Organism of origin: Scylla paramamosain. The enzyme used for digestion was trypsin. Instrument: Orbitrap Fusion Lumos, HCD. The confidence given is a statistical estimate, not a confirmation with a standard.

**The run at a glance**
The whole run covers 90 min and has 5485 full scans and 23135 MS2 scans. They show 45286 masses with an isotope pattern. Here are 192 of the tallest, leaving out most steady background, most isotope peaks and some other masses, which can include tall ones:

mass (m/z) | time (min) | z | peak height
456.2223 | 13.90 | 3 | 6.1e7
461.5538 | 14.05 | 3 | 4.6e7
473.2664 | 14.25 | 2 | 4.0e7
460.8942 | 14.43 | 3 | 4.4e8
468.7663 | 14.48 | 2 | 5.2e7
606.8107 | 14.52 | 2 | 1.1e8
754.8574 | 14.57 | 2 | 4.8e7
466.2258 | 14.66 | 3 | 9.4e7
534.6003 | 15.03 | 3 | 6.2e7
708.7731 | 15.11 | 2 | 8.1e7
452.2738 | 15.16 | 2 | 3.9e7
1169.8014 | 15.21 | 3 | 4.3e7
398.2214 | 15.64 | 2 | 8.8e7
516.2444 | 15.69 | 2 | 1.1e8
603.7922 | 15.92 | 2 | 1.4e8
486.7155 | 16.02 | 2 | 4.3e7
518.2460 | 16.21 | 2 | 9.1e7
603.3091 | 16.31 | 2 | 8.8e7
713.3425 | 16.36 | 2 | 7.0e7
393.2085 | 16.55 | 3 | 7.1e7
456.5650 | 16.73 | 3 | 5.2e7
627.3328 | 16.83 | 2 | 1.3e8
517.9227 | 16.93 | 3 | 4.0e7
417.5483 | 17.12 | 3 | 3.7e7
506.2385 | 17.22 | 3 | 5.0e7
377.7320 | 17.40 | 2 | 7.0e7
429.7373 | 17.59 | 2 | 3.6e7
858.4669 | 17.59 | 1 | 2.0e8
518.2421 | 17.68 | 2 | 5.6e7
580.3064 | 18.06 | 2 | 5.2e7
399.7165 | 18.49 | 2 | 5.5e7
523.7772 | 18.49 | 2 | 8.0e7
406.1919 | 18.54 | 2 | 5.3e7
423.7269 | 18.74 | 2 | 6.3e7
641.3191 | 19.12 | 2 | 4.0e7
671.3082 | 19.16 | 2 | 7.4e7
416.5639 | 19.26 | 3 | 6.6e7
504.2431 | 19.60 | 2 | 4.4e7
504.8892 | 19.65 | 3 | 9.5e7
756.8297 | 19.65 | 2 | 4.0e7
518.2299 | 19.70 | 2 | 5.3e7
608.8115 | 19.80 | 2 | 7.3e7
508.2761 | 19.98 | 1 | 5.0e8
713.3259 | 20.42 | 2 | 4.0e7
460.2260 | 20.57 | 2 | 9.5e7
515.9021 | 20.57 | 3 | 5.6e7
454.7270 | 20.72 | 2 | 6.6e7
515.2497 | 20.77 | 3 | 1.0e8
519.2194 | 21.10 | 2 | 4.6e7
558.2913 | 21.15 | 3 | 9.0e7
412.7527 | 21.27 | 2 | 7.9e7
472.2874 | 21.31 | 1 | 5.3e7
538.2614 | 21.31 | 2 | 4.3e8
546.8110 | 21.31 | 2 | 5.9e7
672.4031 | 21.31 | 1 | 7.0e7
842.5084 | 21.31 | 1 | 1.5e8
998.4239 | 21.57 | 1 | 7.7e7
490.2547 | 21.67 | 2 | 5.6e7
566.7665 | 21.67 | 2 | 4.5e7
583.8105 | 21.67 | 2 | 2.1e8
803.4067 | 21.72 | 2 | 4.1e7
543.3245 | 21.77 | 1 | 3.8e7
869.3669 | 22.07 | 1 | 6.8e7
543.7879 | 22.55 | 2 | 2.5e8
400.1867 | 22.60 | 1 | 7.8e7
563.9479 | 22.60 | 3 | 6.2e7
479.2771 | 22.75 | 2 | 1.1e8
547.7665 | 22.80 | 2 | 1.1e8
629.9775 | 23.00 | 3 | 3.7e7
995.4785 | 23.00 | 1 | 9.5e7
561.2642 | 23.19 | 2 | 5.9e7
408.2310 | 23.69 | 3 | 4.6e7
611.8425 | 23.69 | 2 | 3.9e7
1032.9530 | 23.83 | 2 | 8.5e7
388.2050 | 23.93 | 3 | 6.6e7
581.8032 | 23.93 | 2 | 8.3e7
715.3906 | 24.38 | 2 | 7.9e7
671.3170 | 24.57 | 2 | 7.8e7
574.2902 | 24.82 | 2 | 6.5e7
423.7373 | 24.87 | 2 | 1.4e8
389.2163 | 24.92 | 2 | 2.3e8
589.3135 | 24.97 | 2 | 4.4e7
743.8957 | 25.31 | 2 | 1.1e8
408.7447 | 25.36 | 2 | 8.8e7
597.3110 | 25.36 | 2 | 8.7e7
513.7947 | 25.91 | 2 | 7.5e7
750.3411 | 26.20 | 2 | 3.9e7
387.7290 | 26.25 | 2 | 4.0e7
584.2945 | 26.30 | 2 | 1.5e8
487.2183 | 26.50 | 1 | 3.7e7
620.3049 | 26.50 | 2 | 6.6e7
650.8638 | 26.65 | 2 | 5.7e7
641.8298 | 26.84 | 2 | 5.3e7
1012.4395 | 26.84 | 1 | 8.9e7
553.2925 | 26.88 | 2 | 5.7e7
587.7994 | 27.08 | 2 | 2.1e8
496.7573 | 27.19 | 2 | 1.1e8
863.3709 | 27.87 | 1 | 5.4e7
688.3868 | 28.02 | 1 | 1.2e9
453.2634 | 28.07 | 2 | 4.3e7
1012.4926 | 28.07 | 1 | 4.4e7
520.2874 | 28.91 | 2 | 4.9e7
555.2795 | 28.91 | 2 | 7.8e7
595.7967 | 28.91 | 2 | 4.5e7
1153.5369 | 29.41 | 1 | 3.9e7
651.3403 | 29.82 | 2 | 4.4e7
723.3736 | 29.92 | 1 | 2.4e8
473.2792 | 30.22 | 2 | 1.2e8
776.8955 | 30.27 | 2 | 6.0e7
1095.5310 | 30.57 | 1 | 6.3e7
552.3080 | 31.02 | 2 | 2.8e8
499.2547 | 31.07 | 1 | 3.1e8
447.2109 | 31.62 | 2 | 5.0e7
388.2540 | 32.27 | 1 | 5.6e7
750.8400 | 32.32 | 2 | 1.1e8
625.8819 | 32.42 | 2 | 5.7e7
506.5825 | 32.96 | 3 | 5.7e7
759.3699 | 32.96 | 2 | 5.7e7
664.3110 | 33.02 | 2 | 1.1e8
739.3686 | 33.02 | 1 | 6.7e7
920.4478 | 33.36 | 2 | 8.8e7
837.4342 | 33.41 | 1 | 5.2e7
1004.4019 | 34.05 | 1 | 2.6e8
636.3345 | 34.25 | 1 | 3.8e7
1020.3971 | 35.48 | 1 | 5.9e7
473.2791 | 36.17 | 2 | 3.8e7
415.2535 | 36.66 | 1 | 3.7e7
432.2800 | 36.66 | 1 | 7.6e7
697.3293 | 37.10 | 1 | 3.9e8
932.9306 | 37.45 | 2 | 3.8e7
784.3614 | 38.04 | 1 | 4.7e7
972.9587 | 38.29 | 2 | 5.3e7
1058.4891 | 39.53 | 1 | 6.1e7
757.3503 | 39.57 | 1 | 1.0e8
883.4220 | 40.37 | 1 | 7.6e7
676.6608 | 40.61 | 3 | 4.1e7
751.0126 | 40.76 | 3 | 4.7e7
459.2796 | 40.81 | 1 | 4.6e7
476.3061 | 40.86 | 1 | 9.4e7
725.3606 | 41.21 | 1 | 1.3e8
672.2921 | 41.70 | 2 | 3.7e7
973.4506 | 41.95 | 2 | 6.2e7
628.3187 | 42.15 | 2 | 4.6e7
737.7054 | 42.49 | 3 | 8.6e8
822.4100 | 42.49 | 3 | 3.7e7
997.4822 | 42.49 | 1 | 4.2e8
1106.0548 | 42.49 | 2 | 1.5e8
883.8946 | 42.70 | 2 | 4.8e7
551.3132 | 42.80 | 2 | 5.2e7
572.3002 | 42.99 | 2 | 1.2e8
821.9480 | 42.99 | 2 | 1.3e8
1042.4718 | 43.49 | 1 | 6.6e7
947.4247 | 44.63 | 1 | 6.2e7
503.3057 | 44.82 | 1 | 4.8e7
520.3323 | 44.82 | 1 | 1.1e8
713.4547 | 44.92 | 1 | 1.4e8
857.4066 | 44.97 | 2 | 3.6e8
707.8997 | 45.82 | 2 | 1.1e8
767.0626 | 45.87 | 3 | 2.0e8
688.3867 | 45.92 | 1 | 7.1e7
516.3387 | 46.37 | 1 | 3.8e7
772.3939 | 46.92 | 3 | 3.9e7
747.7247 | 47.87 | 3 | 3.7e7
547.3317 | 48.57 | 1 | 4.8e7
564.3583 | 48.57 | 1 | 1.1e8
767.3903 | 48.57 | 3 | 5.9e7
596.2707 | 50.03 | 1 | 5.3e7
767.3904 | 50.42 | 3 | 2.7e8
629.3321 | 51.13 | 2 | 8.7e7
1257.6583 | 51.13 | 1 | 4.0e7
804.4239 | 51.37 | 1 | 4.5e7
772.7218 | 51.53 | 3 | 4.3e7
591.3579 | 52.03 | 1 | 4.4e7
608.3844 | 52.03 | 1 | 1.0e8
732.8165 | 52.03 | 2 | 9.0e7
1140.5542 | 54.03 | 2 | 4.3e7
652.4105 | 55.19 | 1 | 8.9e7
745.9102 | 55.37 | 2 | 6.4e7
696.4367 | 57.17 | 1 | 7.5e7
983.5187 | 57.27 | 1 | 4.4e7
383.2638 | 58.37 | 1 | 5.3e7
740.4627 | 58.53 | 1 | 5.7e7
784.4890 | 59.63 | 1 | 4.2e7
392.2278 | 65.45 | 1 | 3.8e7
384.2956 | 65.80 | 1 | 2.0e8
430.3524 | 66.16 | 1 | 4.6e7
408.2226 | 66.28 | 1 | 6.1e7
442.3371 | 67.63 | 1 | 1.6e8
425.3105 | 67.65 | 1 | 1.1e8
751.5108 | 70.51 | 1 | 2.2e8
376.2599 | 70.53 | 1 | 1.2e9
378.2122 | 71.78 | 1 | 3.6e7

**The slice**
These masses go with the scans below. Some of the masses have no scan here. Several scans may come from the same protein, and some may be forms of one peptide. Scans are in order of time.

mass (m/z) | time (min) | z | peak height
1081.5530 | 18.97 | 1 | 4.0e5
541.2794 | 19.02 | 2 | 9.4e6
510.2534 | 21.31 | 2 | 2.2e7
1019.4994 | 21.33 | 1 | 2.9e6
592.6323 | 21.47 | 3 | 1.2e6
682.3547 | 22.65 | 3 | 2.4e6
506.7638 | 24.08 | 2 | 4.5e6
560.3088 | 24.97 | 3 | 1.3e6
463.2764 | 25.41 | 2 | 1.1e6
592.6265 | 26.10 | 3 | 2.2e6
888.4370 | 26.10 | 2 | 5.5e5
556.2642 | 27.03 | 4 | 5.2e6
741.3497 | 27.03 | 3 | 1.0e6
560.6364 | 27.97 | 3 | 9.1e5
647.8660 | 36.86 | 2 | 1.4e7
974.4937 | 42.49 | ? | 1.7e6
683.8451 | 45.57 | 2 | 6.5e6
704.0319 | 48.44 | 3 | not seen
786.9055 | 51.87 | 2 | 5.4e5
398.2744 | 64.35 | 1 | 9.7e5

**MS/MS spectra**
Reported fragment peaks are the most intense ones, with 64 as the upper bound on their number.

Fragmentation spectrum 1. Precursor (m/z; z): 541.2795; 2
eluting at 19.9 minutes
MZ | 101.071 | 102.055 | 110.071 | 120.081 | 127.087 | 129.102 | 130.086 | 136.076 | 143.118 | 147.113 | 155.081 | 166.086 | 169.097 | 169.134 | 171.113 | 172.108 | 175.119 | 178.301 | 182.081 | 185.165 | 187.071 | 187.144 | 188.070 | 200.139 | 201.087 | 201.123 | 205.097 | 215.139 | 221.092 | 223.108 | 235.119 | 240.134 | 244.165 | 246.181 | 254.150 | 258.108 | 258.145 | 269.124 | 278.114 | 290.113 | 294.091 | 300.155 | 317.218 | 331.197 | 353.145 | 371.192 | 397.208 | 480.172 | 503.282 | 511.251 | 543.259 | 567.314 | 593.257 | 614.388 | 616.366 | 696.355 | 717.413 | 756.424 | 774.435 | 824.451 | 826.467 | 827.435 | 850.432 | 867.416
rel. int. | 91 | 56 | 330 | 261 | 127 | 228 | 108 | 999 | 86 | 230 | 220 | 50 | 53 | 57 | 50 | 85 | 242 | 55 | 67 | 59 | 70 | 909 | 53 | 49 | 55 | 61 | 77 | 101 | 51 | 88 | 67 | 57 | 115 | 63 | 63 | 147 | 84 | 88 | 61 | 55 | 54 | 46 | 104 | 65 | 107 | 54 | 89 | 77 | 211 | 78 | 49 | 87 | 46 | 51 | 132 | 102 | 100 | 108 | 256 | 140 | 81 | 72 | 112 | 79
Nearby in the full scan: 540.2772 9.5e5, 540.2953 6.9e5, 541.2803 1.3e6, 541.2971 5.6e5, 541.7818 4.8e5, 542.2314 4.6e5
Assignment: GSYGTLGEAVK
Conf.: almost certain, 99%
From: Carbonic anhydrase (O3P69_014274, A0AAW0TB33)
Assigned peaks: 102.055: immonium E, 129.102: y1-H2O, 130.086: y1-NH3, 136.076: immonium Y, 147.113: y1, 246.181: y2, 258.108: int. GEA, 290.113: b3-H2O, 300.155: int. LGE, 317.218: y3, 371.192: int. LGEA, 503.282: y5, 616.366: y6, 717.413: y7, 756.424: y8-H2O, 774.435: y8

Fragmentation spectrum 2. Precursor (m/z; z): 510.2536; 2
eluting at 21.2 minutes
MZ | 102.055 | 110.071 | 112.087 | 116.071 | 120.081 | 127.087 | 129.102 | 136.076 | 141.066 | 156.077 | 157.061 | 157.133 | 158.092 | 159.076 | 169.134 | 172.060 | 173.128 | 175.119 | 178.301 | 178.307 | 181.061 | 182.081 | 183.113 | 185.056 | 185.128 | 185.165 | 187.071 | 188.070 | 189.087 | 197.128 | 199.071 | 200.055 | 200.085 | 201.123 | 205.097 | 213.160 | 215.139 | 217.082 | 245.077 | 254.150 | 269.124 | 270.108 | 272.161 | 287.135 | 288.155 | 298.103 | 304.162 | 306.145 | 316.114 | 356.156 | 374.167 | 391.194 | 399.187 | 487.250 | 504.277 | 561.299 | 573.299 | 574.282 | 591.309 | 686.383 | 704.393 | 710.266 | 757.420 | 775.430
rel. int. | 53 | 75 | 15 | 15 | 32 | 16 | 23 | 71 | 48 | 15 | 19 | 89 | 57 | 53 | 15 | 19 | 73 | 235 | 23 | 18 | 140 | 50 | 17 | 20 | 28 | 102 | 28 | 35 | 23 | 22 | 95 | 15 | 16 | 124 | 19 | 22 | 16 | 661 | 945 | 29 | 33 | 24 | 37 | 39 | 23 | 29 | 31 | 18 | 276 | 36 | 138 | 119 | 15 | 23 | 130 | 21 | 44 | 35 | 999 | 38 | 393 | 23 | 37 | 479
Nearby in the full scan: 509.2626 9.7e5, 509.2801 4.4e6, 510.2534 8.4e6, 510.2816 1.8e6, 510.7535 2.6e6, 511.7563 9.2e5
Assignment: DEAISISER
Conf.: almost certain, 99%
From: Carbonic anhydrase (O3P69_014274, A0AAW0TB33)
Assigned peaks: 102.055: immonium E, 112.087: immonium R-NH3, 157.133: int. AI-CO, 158.092: y1-NH3, 173.128: int. IS-CO, 175.119: y1, 183.113: int. IS-H2O, 185.128: int. AI, 201.123: int. IS, 217.082: a2, 245.077: b2, 254.150: int. AIS-H2O, 272.161: int. AIS, 287.135: y2-NH3, 288.155: int. SIS, 298.103: b3-H2O, 304.162: y2, 316.114: b3, 374.167: y3-NH3, 391.194: y3, 487.250: y4-NH3, 504.277: y4, 573.299: y5-H2O, 574.282: y5-NH3, 591.309: y5, 686.383: y6-H2O, 704.393: y6, 757.420: y7-H2O, 775.430: y7

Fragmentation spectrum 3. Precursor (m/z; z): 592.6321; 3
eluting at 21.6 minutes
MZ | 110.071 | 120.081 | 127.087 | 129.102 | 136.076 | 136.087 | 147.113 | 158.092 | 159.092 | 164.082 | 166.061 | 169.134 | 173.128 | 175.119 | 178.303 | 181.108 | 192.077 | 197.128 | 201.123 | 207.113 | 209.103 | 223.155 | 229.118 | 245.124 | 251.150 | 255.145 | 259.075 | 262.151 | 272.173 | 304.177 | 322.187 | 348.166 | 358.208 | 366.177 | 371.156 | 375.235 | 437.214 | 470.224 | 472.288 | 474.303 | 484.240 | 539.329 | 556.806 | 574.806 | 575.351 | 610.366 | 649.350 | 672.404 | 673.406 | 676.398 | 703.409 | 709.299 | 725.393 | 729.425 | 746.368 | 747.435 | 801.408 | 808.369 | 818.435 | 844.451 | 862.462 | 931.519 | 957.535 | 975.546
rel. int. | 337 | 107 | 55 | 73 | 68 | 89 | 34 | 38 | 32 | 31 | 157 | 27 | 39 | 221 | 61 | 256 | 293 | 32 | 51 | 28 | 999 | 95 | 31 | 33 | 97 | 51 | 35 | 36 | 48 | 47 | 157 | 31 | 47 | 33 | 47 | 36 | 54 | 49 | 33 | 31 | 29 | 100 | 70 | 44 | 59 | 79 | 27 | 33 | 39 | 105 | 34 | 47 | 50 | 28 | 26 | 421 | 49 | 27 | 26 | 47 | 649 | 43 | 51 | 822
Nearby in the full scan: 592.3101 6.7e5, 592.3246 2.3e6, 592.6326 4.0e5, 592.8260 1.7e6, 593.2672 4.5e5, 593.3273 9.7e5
Assignment: NNGHSAQVEIDAPVAPR as its M+1 isotope
Conf.: more likely than not, 80%
Competing matches: anything else [less likely, 20%]
From: Carbonic anhydrase (O3P69_014274, A0AAW0TB33), if the peptide is right
Assigned peaks: 110.071: immonium H, 158.092: y1-NH3, 175.119: y1, 255.145: y2-NH3, 272.173: y2, 539.329: y5, 610.366: y6, 709.299: b7, 725.393: y7, 808.369: b8

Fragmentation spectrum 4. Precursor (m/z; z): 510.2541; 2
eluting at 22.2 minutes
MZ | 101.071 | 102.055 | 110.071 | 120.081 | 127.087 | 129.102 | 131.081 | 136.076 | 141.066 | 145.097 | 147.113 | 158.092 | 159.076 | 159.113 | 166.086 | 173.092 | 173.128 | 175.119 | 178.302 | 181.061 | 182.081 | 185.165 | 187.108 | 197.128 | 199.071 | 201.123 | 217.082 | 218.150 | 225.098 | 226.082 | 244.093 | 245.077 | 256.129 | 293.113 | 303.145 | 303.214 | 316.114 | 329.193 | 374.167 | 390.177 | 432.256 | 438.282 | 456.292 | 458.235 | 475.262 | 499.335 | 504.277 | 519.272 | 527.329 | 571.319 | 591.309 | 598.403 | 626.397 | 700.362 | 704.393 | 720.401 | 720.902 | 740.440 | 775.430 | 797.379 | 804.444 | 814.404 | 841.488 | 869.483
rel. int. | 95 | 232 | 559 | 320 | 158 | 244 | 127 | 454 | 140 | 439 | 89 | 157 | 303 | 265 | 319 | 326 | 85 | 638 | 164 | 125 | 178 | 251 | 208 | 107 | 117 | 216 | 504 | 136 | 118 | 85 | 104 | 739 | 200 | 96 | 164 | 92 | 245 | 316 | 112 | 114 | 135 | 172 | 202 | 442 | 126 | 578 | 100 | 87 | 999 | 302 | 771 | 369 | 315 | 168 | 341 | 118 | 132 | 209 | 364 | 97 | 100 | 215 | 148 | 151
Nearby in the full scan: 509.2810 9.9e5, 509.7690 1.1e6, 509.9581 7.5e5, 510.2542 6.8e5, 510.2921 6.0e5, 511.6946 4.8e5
The same precursor as scan 2. Shared peaks include scan 2's b2, b3, y1, y4, y5, y6 and y7.
Assignment: DEAISISER
Conf.: almost certain, 99%
From: Carbonic anhydrase (O3P69_014274, A0AAW0TB33)
Assigned peaks: 102.055: immonium E, 158.092: y1-NH3, 175.119: y1, 217.082: a2, 245.077: b2, 316.114: b3, 374.167: y3-NH3, 504.277: y4, 591.309: y5, 704.393: y6, 775.430: y7

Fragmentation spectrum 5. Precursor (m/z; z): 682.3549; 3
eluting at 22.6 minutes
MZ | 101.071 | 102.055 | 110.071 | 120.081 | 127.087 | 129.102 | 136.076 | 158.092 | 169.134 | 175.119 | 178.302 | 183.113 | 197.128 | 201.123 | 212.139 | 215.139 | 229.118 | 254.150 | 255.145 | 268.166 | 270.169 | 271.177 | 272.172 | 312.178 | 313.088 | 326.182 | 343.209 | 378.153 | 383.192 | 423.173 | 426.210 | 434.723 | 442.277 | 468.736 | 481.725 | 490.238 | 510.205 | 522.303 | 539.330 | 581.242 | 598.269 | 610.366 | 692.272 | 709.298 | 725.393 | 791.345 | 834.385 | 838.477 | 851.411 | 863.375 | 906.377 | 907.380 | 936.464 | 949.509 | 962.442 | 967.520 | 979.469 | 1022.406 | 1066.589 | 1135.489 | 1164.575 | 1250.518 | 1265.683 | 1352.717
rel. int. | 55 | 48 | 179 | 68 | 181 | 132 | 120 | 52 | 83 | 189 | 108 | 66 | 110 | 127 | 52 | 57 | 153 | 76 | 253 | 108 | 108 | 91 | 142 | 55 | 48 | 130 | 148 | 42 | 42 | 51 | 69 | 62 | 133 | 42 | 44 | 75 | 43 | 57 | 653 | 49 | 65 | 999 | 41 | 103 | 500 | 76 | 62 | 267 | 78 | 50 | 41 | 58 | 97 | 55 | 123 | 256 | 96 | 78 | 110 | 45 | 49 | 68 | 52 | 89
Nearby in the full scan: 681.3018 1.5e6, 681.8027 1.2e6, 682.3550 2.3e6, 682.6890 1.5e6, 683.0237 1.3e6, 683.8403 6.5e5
Assignment: VK(carb)NNGHSAQVEIDAPVAPR
Conf.: highly likely, 85%
Competing matches: anything else [less likely, 15%]
From: Carbonic anhydrase (O3P69_014274, A0AAW0TB33)
Assigned peaks: 101.071: immonium Q, 102.055: immonium E, 110.071: immonium H, 127.087: b2-H2O^2, 158.092: y1-NH3, 169.134: int. PV-CO, 175.119: y1, 197.128: int. PV, 201.123: int. VE-CO, 229.118: int. VE, 254.150: b2-NH3, 255.145: y2-NH3, 268.166: int. APV, 270.169: y5^2, 271.177: b2, 272.172: y2, 326.182: y3-NH3, 343.209: y3, 383.192: int. DAPV, 423.173: int. NNGH, 426.210: b8^2, 442.277: y4, 481.725: b9-NH3^2, 490.238: b9^2, 522.303: y5-NH3, 539.330: y5, 610.366: y6, 725.393: y7, 834.385: b8-NH3, 838.477: y8, 851.411: b8, 949.509: y9-H2O, 962.442: b9-NH3, 967.520: y9, 979.469: b9, 1066.589: y10, 1265.683: y12, 1352.717: y13

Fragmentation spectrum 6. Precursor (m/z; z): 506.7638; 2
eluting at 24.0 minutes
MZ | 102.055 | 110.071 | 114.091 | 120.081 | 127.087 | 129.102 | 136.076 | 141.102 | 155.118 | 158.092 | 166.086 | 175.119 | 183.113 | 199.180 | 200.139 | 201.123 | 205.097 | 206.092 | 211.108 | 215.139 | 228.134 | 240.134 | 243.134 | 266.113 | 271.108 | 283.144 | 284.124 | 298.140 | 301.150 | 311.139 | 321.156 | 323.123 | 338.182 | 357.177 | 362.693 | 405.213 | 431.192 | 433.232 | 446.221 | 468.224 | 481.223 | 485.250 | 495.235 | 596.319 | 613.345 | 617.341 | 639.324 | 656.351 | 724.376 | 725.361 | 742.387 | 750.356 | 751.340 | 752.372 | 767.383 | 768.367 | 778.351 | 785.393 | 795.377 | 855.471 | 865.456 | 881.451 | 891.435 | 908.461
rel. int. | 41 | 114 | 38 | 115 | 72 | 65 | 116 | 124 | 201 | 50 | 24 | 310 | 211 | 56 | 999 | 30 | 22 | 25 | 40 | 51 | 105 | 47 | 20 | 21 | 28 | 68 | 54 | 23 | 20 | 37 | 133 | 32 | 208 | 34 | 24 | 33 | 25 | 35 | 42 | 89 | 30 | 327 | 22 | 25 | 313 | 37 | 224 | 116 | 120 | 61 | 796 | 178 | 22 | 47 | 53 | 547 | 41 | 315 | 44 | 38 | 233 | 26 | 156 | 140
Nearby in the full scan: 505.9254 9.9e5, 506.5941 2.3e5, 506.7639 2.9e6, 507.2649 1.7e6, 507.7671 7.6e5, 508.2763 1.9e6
Assignment: NIEK(carb)FYR
Conf.: more likely than not, 80%
Competing matches: (carb)-NIEKFYR [less likely, 5%]; anything else [less likely, 15%]
The fragments leave the site open.
From: Carbonic anhydrase (O3P69_014274, A0AAW0TB33)
Assigned peaks, taking the likeliest candidate: 102.055: immonium E, 120.081: immonium F, 136.076: immonium Y, 158.092: y1-NH3, 175.119: y1, 200.139: a2, 211.108: b2-NH3, 215.139: int. IE-CO, 228.134: b2, 243.134: int. IE, 283.144: int. FY-CO, 301.150: int. EK(carb), 311.139: int. FY, 321.156: y2-NH3, 338.182: y2, 357.177: b3, 468.224: y3-NH3, 485.250: y3, 639.324: y4-NH3, 656.351: y4, 767.383: y5-H2O, 768.367: y5-NH3, 785.393: y5, 881.451: y6-NH3

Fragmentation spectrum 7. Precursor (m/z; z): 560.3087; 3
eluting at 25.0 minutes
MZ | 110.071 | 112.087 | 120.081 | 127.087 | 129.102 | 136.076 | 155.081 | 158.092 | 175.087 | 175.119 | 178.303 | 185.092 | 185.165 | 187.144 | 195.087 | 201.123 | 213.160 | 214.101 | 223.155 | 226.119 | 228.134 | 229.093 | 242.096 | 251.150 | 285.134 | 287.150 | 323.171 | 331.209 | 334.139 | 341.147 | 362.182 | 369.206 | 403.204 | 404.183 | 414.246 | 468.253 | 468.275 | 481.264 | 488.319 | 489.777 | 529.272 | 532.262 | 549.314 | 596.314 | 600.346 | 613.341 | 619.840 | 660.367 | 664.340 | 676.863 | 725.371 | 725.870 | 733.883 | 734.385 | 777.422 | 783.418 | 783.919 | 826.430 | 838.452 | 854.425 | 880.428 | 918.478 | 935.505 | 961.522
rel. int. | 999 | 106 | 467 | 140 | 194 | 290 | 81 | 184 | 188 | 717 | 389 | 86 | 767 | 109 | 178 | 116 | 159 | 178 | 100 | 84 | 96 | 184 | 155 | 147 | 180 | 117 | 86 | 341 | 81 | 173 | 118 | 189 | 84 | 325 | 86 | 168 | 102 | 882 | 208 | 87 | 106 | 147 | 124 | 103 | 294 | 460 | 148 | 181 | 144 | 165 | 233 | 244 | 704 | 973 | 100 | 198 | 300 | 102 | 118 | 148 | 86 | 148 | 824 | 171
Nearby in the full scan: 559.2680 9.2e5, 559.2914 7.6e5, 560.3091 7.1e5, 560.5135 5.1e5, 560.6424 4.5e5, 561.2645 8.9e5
Assignment: IVNNFRPPQPLNNR
Conf.: almost certain, 99%
From: Carbonic anhydrase (O3P69_014274, A0AAW0TB33)
Assigned peaks: 112.087: immonium R-NH3, 120.081: immonium F, 158.092: y1-NH3, 175.119: y1, 185.165: a2, 213.160: b2, 323.171: int. PPQ, 403.204: y3, 468.253: y8^2, 532.262: int. NNFR, 596.314: y5-NH3, 613.341: y5, 619.840: y10^2, 664.340: int. PQPLNN, 676.863: y11^2, 725.371: y12-NH3^2, 725.870: y12-NH3^2 isotope, 733.883: y12^2, 734.385: y12^2 isotope, 783.418: y13^2, 783.919: y13^2 isotope, 838.452: y7, 918.478: y8-NH3, 935.505: y8

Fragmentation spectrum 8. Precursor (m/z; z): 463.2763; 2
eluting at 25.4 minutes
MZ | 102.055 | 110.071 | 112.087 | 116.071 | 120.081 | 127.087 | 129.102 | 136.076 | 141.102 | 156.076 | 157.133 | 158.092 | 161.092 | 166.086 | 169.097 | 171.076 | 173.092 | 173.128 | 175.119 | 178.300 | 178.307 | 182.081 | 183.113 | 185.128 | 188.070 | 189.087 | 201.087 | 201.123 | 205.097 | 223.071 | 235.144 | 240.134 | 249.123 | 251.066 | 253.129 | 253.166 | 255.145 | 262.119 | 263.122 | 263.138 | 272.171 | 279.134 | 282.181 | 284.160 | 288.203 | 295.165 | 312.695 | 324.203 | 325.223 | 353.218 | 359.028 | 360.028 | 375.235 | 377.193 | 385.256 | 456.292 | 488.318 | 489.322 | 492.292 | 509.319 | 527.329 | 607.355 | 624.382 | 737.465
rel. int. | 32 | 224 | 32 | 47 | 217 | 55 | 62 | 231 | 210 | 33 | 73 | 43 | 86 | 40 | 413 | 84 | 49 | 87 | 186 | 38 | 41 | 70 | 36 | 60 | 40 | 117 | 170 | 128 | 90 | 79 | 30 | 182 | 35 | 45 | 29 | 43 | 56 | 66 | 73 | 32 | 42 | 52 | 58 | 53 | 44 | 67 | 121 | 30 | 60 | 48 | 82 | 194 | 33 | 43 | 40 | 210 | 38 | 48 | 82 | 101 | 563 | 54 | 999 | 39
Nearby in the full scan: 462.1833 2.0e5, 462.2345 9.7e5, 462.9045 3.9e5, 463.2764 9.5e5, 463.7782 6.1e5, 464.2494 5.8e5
Assignment: TSIPAAIRP
Conf.: almost certain, 99%
From: CLIC N-terminal domain-containing protein (O3P69_008440, A0AAW0SLK4)
Assigned peaks: 112.087: immonium R-NH3, 116.071: y1, 161.092: a2, 171.076: b2-H2O, 189.087: b2, 240.134: int. PAA, 255.145: y2-NH3, 272.171: y2, 282.181: int. IPA, 284.160: b3-H2O, 312.695: y6^2, 353.218: int. IPAA, 385.256: y3, 456.292: y4, 509.319: int. PAAIR, 527.329: y5, 607.355: y6-NH3, 624.382: y6, 737.465: y7

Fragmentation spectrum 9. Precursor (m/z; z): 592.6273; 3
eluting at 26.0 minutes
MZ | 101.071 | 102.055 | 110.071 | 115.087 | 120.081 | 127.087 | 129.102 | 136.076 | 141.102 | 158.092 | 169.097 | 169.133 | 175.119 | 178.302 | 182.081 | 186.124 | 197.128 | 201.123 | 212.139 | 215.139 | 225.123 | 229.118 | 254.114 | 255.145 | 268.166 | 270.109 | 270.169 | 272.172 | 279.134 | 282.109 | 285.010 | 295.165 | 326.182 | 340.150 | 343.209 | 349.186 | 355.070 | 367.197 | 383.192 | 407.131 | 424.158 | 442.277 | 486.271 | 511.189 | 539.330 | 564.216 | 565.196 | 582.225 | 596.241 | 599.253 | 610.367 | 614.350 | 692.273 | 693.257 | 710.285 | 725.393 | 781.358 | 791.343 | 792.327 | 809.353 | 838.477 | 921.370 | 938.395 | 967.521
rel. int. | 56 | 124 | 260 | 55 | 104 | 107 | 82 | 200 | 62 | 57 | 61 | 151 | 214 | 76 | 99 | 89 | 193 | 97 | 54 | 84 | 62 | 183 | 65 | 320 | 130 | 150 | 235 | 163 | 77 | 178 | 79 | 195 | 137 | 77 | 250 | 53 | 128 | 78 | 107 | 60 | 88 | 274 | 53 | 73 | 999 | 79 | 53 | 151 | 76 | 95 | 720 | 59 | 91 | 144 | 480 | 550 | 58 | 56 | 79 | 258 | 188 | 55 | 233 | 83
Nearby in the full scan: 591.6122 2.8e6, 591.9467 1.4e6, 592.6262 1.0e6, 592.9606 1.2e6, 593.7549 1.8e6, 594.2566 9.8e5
Compared with scan 5, this peptide measures about 269.18 Da lighter. The peaks in common include that scan's y3, y4, y5, y5^2, y6, y7, y8 and y9. Shifted by that mass: that scan's b8 to 582.225 (b6 here), b9 to 710.285 (b7 here).
Assignment: NN(deam)GHSAQVEIDAPVAPR
Conf.: highly likely, 95%
From: Carbonic anhydrase (O3P69_014274, A0AAW0TB33)
Assigned peaks: 101.071: immonium Q, 102.055: immonium E, 110.071: immonium H, 141.102: int. AP-CO, 158.092: y1-NH3, 169.097: int. AP, 169.133: int. PV-CO, 175.119: y1, 197.128: int. PV, 201.123: int. VE-CO, 229.118: int. VE, 255.145: y2-NH3, 268.166: int. APV, 270.169: y5^2, 272.172: y2, 326.182: y3-NH3, 343.209: y3, 383.192: int. DAPV, 407.131: b4-NH3, 424.158: b4, 442.277: y4, 511.189: b5, 539.330: y5, 564.216: b6-H2O, 565.196: b6-NH3, 582.225: b6, 610.367: y6, 692.273: b7-H2O, 693.257: b7-NH3, 710.285: b7, 725.393: y7, 781.358: a8, 791.343: b8-H2O, 792.327: b8-NH3, 809.353: b8, 838.477: y8, 921.370: b9-NH3, 938.395: b9, 967.521: y9

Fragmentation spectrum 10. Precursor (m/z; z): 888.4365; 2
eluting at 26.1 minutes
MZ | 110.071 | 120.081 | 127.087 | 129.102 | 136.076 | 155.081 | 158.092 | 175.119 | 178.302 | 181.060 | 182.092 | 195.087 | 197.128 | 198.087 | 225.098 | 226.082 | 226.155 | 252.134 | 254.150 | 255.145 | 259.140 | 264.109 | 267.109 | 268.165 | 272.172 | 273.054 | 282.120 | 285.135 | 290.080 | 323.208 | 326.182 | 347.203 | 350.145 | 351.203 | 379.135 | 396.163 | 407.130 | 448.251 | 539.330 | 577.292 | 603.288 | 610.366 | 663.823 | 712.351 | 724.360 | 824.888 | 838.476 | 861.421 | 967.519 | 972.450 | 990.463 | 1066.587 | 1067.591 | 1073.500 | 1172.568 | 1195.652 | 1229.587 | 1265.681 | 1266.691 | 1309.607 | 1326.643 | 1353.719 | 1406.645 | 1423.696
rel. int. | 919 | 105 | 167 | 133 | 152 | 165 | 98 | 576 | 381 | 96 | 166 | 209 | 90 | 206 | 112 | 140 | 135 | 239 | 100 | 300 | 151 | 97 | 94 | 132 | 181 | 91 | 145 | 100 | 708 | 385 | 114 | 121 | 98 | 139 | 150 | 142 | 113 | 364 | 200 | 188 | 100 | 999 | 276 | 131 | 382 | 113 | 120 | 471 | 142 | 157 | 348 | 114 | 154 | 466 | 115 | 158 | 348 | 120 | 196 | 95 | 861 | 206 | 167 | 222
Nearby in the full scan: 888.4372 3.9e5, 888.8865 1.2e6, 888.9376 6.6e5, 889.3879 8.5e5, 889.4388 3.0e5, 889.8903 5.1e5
The same neutral mass as scan 9, in a different charge state and at about the same time. Recurring here: scan 9's y1, y2, y5, y6, y8 and y9.
Assignment: NN(deam)GHSAQVEIDAPVAPR
Conf.: highly likely, 90%
Competing matches: N(deam)NGHSAQVEIDAPVAPR [less likely, 10%]
The fragments leave the site open.
From: Carbonic anhydrase (O3P69_014274, A0AAW0TB33)
Assigned peaks, taking the likeliest candidate: 110.071: immonium H, 158.092: y1-NH3, 175.119: y1, 255.145: y2-NH3, 264.109: int. GHS-H2O, 268.165: int. APV, 272.172: y2, 282.120: int. GHS, 326.182: y3-NH3, 407.130: b4-NH3, 539.330: y5, 610.366: y6, 838.476: y8, 967.519: y9, 1066.587: y10, 1265.681: y12

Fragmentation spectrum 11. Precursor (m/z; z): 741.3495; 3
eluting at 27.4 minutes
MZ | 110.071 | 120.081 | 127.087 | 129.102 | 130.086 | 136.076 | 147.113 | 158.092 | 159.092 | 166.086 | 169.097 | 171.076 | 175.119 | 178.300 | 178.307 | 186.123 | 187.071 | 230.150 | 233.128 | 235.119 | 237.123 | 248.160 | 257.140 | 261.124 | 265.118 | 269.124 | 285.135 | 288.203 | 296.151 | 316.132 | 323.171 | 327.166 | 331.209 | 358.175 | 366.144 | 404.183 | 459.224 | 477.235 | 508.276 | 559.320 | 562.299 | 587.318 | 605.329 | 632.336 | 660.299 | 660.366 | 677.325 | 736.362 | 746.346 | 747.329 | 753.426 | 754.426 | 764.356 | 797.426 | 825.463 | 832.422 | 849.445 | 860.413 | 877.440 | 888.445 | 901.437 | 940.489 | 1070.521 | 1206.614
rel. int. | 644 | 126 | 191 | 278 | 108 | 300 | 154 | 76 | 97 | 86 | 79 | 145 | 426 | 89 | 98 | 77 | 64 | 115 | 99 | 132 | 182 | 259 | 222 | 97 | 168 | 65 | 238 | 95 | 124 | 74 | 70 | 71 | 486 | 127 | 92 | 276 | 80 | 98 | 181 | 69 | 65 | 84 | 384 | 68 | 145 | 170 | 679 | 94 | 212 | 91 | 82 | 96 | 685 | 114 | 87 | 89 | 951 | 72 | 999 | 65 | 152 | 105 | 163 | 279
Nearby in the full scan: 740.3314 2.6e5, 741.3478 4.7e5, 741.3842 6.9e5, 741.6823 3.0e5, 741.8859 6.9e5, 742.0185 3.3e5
Assignment: HFHWGADSTLGSEHTIDGVR
Conf.: highly likely, 90%
From: Carbonic anhydrase (O3P69_014274, A0AAW0TB33)
Assigned peaks: 110.071: immonium H, 120.081: immonium F, 158.092: y1-NH3, 159.092: immonium W, 175.119: y1, 257.140: a2, 285.135: b2, 331.209: y3, 404.183: b3-H2O, 559.320: y5, 660.366: y6, 797.426: y7, 1070.521: y10

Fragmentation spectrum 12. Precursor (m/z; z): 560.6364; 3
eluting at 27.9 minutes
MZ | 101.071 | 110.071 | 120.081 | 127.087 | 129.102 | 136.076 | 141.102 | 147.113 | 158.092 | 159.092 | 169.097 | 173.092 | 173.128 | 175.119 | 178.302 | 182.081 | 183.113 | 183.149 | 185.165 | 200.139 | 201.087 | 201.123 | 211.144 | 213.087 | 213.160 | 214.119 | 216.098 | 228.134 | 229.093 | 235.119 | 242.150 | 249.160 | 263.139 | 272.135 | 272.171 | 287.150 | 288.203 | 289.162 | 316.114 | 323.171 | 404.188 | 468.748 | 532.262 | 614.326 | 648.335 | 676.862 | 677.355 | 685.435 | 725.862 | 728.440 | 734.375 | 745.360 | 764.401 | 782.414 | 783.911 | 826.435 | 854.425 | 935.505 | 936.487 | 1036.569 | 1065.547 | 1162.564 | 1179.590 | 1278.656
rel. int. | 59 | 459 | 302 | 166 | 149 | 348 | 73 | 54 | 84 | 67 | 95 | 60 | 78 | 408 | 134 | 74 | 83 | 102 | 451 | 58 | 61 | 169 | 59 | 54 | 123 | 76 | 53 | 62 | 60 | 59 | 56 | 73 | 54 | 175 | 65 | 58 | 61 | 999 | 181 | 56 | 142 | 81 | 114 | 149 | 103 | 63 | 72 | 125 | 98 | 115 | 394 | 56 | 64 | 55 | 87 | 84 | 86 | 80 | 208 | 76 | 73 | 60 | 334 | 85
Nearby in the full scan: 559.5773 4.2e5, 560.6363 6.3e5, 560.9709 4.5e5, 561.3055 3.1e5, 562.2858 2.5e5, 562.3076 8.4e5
Against scan 7, this peptide measures about 0.98 Da heavier. The peaks in common include that scan's b2 and y1. Shifted by that mass, divided by the ion's charge: scan 7's y3 to 404.188, y5 to 614.326, y8 to 936.487, y8^2 to 468.748, y11^2 to 677.355.
Assignment: IVNNFRPPQPLN(deam)NR
Conf.: almost certain, 99%
From: Carbonic anhydrase (O3P69_014274, A0AAW0TB33)
Assigned peaks: 101.071: immonium Q, 120.081: immonium F, 158.092: y1-NH3, 175.119: y1, 183.149: int. PL-CO, 185.165: a2, 211.144: int. PL, 213.160: b2, 214.119: int. VN, 229.093: int. NN, 272.135: y2-NH3, 289.162: y2, 323.171: int. PPQ, 404.188: y3, 468.748: y8^2, 532.262: int. NNFR, 614.326: y5, 648.335: int. PPQPLN(deam), 677.355: y11^2, 725.862: y12-NH3^2, 734.375: y12^2, 783.911: y13^2, 936.487: y8

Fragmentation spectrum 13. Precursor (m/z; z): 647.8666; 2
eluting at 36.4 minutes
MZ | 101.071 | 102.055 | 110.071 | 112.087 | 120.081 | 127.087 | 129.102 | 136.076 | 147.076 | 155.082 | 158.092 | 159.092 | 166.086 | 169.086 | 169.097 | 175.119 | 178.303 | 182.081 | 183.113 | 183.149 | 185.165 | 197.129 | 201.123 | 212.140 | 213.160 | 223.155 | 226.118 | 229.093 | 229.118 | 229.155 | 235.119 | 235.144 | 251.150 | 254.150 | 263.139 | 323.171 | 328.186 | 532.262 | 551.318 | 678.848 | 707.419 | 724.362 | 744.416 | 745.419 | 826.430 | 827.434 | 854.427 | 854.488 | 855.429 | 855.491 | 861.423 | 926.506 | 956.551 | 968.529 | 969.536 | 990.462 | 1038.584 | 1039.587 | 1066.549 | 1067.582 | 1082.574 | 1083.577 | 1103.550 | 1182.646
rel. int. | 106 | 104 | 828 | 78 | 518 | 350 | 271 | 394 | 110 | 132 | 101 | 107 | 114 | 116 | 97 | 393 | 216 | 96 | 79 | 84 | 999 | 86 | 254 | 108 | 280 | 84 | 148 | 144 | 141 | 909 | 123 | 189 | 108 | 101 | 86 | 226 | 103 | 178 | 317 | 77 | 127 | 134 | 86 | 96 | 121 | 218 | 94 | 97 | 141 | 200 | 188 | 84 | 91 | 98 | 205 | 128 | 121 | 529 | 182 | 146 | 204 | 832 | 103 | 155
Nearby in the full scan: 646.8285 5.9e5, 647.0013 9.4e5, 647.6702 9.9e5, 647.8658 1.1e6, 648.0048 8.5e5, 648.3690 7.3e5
Compared with scan 7, the neutral mass is about 384.19 Da lighter. The peaks in common include scan 7's b2. Moved by the same mass: scan 7's y5 to 229.155 (y2 here), y8 to 551.318 (y5 here).
Assignment: IVNNFRPPQPL
Conf.: almost certain, 99%
From: Carbonic anhydrase (O3P69_014274, A0AAW0TB33)
Assigned peaks: 101.071: immonium Q, 112.087: immonium R-NH3, 120.081: immonium F, 185.165: a2, 213.160: b2, 229.155: y2, 323.171: int. PPQ, 532.262: int. NNFR, 551.318: y5, 707.419: y6, 744.416: b6, 854.488: y7, 968.529: y8, 1082.574: y9

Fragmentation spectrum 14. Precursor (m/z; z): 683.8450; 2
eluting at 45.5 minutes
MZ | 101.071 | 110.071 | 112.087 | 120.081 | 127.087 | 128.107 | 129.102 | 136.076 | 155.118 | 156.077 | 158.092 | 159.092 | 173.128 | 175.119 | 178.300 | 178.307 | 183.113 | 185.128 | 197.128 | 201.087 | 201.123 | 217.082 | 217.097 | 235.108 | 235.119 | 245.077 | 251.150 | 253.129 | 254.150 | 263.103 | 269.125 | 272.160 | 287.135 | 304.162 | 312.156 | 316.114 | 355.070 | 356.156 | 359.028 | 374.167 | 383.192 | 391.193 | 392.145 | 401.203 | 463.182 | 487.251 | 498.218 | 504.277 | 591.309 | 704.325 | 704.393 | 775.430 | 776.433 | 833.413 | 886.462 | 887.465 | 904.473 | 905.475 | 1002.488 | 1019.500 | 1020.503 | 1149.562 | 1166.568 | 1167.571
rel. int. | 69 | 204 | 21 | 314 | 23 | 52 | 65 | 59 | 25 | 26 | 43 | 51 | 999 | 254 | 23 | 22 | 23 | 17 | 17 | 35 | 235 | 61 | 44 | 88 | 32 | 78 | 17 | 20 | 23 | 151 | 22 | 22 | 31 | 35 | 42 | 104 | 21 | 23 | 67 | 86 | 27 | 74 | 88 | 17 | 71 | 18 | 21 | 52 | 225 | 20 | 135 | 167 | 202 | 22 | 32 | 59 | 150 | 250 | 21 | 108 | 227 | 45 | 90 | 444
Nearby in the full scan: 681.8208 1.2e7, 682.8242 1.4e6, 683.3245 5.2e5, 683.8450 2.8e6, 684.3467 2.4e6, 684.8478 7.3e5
Relative to scan 4, this peptide measures about 347.18 Da heavier. The peaks in common include that scan's y1, y4, y5, y6 and y7.
Assignment: TVFDEAISISER
Conf.: almost certain, 99%
From: Carbonic anhydrase (O3P69_014274, A0AAW0TB33)
Assigned peaks: 112.087: immonium R-NH3, 120.081: immonium F, 158.092: y1-NH3, 173.128: a2, 175.119: y1, 183.113: b2-H2O, 185.128: int. AI, 201.087: int. EA, 201.123: b2, 217.082: int. SE, 235.108: int. FD-CO, 245.077: int. DE, 254.150: int. AIS-H2O, 263.103: int. FD, 272.160: int. AIS, 287.135: y2-NH3, 304.162: y2, 316.114: int. DEA, 374.167: y3-NH3, 391.193: y3, 392.145: int. FDE, 401.203: int. EAIS, 463.182: int. FDEA, 487.251: y4-NH3, 504.277: y4, 591.309: y5, 704.393: y6, 775.430: y7, 886.462: y8-H2O, 904.473: y8, 1019.500: y9, 1166.568: y10

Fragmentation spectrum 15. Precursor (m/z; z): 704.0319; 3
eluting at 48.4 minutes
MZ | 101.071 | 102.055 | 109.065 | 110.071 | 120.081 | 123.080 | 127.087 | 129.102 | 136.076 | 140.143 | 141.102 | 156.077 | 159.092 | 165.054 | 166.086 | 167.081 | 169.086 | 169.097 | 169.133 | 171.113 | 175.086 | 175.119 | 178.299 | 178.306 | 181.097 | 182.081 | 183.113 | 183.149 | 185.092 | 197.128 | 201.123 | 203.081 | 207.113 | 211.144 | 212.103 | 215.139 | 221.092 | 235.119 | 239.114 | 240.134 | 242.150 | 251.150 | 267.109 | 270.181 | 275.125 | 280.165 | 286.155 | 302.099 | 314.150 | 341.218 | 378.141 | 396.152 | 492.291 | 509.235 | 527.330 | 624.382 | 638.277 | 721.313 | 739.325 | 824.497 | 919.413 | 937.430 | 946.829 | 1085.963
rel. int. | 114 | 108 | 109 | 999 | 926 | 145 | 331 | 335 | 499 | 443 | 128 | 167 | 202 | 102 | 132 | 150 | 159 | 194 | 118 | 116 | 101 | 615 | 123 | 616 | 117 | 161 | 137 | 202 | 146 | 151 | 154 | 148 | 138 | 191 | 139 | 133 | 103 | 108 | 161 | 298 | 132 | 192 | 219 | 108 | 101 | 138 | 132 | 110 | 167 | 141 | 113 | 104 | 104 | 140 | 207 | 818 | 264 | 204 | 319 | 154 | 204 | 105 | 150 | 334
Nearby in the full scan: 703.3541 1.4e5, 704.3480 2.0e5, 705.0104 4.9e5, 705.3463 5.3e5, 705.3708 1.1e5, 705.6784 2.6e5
Assignment: HEELETPTFTTSIPAAIRP
Conf.: almost certain, 99%
From: CLIC N-terminal domain-containing protein (O3P69_008440, A0AAW0SLK4)
Assigned peaks: 102.055: immonium E, 110.071: immonium H, 120.081: immonium F, 239.114: a2, 240.134: int. PAA, 267.109: b2, 378.141: b3-H2O, 396.152: b3, 509.235: b4, 527.330: y5, 624.382: y6, 638.277: b5, 721.313: b6-H2O, 739.325: b6, 824.497: y8, 919.413: b8-H2O, 937.430: b8

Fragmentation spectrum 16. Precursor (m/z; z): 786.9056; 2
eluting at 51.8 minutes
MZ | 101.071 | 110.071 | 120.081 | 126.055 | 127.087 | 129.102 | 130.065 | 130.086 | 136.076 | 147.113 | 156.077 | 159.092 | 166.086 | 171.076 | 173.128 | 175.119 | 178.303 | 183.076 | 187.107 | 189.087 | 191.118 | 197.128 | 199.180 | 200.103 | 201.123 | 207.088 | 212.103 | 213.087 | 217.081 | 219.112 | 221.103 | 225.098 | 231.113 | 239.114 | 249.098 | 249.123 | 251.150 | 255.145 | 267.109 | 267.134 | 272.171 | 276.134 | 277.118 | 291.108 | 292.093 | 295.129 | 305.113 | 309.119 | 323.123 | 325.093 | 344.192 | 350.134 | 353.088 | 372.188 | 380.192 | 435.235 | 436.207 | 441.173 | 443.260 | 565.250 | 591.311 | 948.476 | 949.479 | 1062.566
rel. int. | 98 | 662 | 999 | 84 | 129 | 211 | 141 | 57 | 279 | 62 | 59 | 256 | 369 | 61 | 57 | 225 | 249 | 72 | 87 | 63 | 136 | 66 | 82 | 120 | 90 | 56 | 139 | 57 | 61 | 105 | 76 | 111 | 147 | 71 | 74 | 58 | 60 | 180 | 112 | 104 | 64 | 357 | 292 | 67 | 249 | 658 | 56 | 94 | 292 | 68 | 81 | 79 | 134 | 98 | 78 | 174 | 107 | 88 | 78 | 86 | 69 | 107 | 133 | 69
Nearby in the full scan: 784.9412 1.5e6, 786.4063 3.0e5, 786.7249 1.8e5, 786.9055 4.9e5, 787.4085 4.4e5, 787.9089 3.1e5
Assignment: VSGGGLKGEYIFAQF
Conf.: about even, 60%
Competing matches: anything else [about even, 40%]
From: Carbonic anhydrase (O3P69_014274, A0AAW0TB33), if the peptide is right
Assigned peaks: 101.071: immonium Q, 120.081: immonium F, 136.076: immonium Y, 166.086: y1, 187.107: b2, 276.134: y2-H2O, 277.118: y2-NH3, 350.134: int. GEY, 948.476: b10

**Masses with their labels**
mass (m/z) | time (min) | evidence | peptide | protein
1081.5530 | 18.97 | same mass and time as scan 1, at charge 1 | GSYGTLGEAVK | Carbonic anhydrase (A0AAW0TB33)
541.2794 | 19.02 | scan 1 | GSYGTLGEAVK | Carbonic anhydrase (A0AAW0TB33)
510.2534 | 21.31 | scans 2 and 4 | DEAISISER | Carbonic anhydrase (A0AAW0TB33)
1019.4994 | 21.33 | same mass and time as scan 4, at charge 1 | DEAISISER | Carbonic anhydrase (A0AAW0TB33)
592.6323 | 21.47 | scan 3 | NNGHSAQVEIDAPVAPR as its M+1 isotope (uncertain) | Carbonic anhydrase (A0AAW0TB33), if the peptide is right
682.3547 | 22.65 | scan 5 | VK(carb)NNGHSAQVEIDAPVAPR | Carbonic anhydrase (A0AAW0TB33)
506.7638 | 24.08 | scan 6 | NIEK(carb)FYR (site uncertain) | Carbonic anhydrase (A0AAW0TB33)
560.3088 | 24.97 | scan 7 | IVNNFRPPQPLNNR | Carbonic anhydrase (A0AAW0TB33)
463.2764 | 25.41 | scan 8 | TSIPAAIRP | CLIC N-terminal domain-containing protein (A0AAW0SLK4)
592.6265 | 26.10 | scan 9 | NN(deam)GHSAQVEIDAPVAPR | Carbonic anhydrase (A0AAW0TB33)
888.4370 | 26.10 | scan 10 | NN(deam)GHSAQVEIDAPVAPR (site uncertain) | Carbonic anhydrase (A0AAW0TB33)
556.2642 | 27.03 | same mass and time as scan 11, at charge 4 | HFHWGADSTLGSEHTIDGVR | Carbonic anhydrase (A0AAW0TB33)
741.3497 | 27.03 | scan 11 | HFHWGADSTLGSEHTIDGVR | Carbonic anhydrase (A0AAW0TB33)
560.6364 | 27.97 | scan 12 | IVNNFRPPQPLN(deam)NR | Carbonic anhydrase (A0AAW0TB33)
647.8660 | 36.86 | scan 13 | IVNNFRPPQPL | Carbonic anhydrase (A0AAW0TB33)
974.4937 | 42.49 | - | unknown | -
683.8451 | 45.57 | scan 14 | TVFDEAISISER | Carbonic anhydrase (A0AAW0TB33)
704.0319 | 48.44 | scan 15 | HEELETPTFTTSIPAAIRP | CLIC N-terminal domain-containing protein (A0AAW0SLK4)
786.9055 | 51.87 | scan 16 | VSGGGLKGEYIFAQF (uncertain) | Carbonic anhydrase (A0AAW0TB33), if the peptide is right
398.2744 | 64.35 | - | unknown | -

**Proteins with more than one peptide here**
- Scans 1, 2, 4, 5, 6, 7, 9, 10, 11, 12, 13 and 14: 9 peptides of Carbonic anhydrase (O3P69_014274, A0AAW0TB33). These scans cover residues 81-99, 115-134, 146-156, 210-216, 233-244 and 260-273 of its 308 residues. Scans 3 and 16 may belong here too.
- Scans 8 and 15: 2 peptides of CLIC N-terminal domain-containing protein (O3P69_008440, A0AAW0SLK4). These scans cover residues 306-324 of its 324 residues.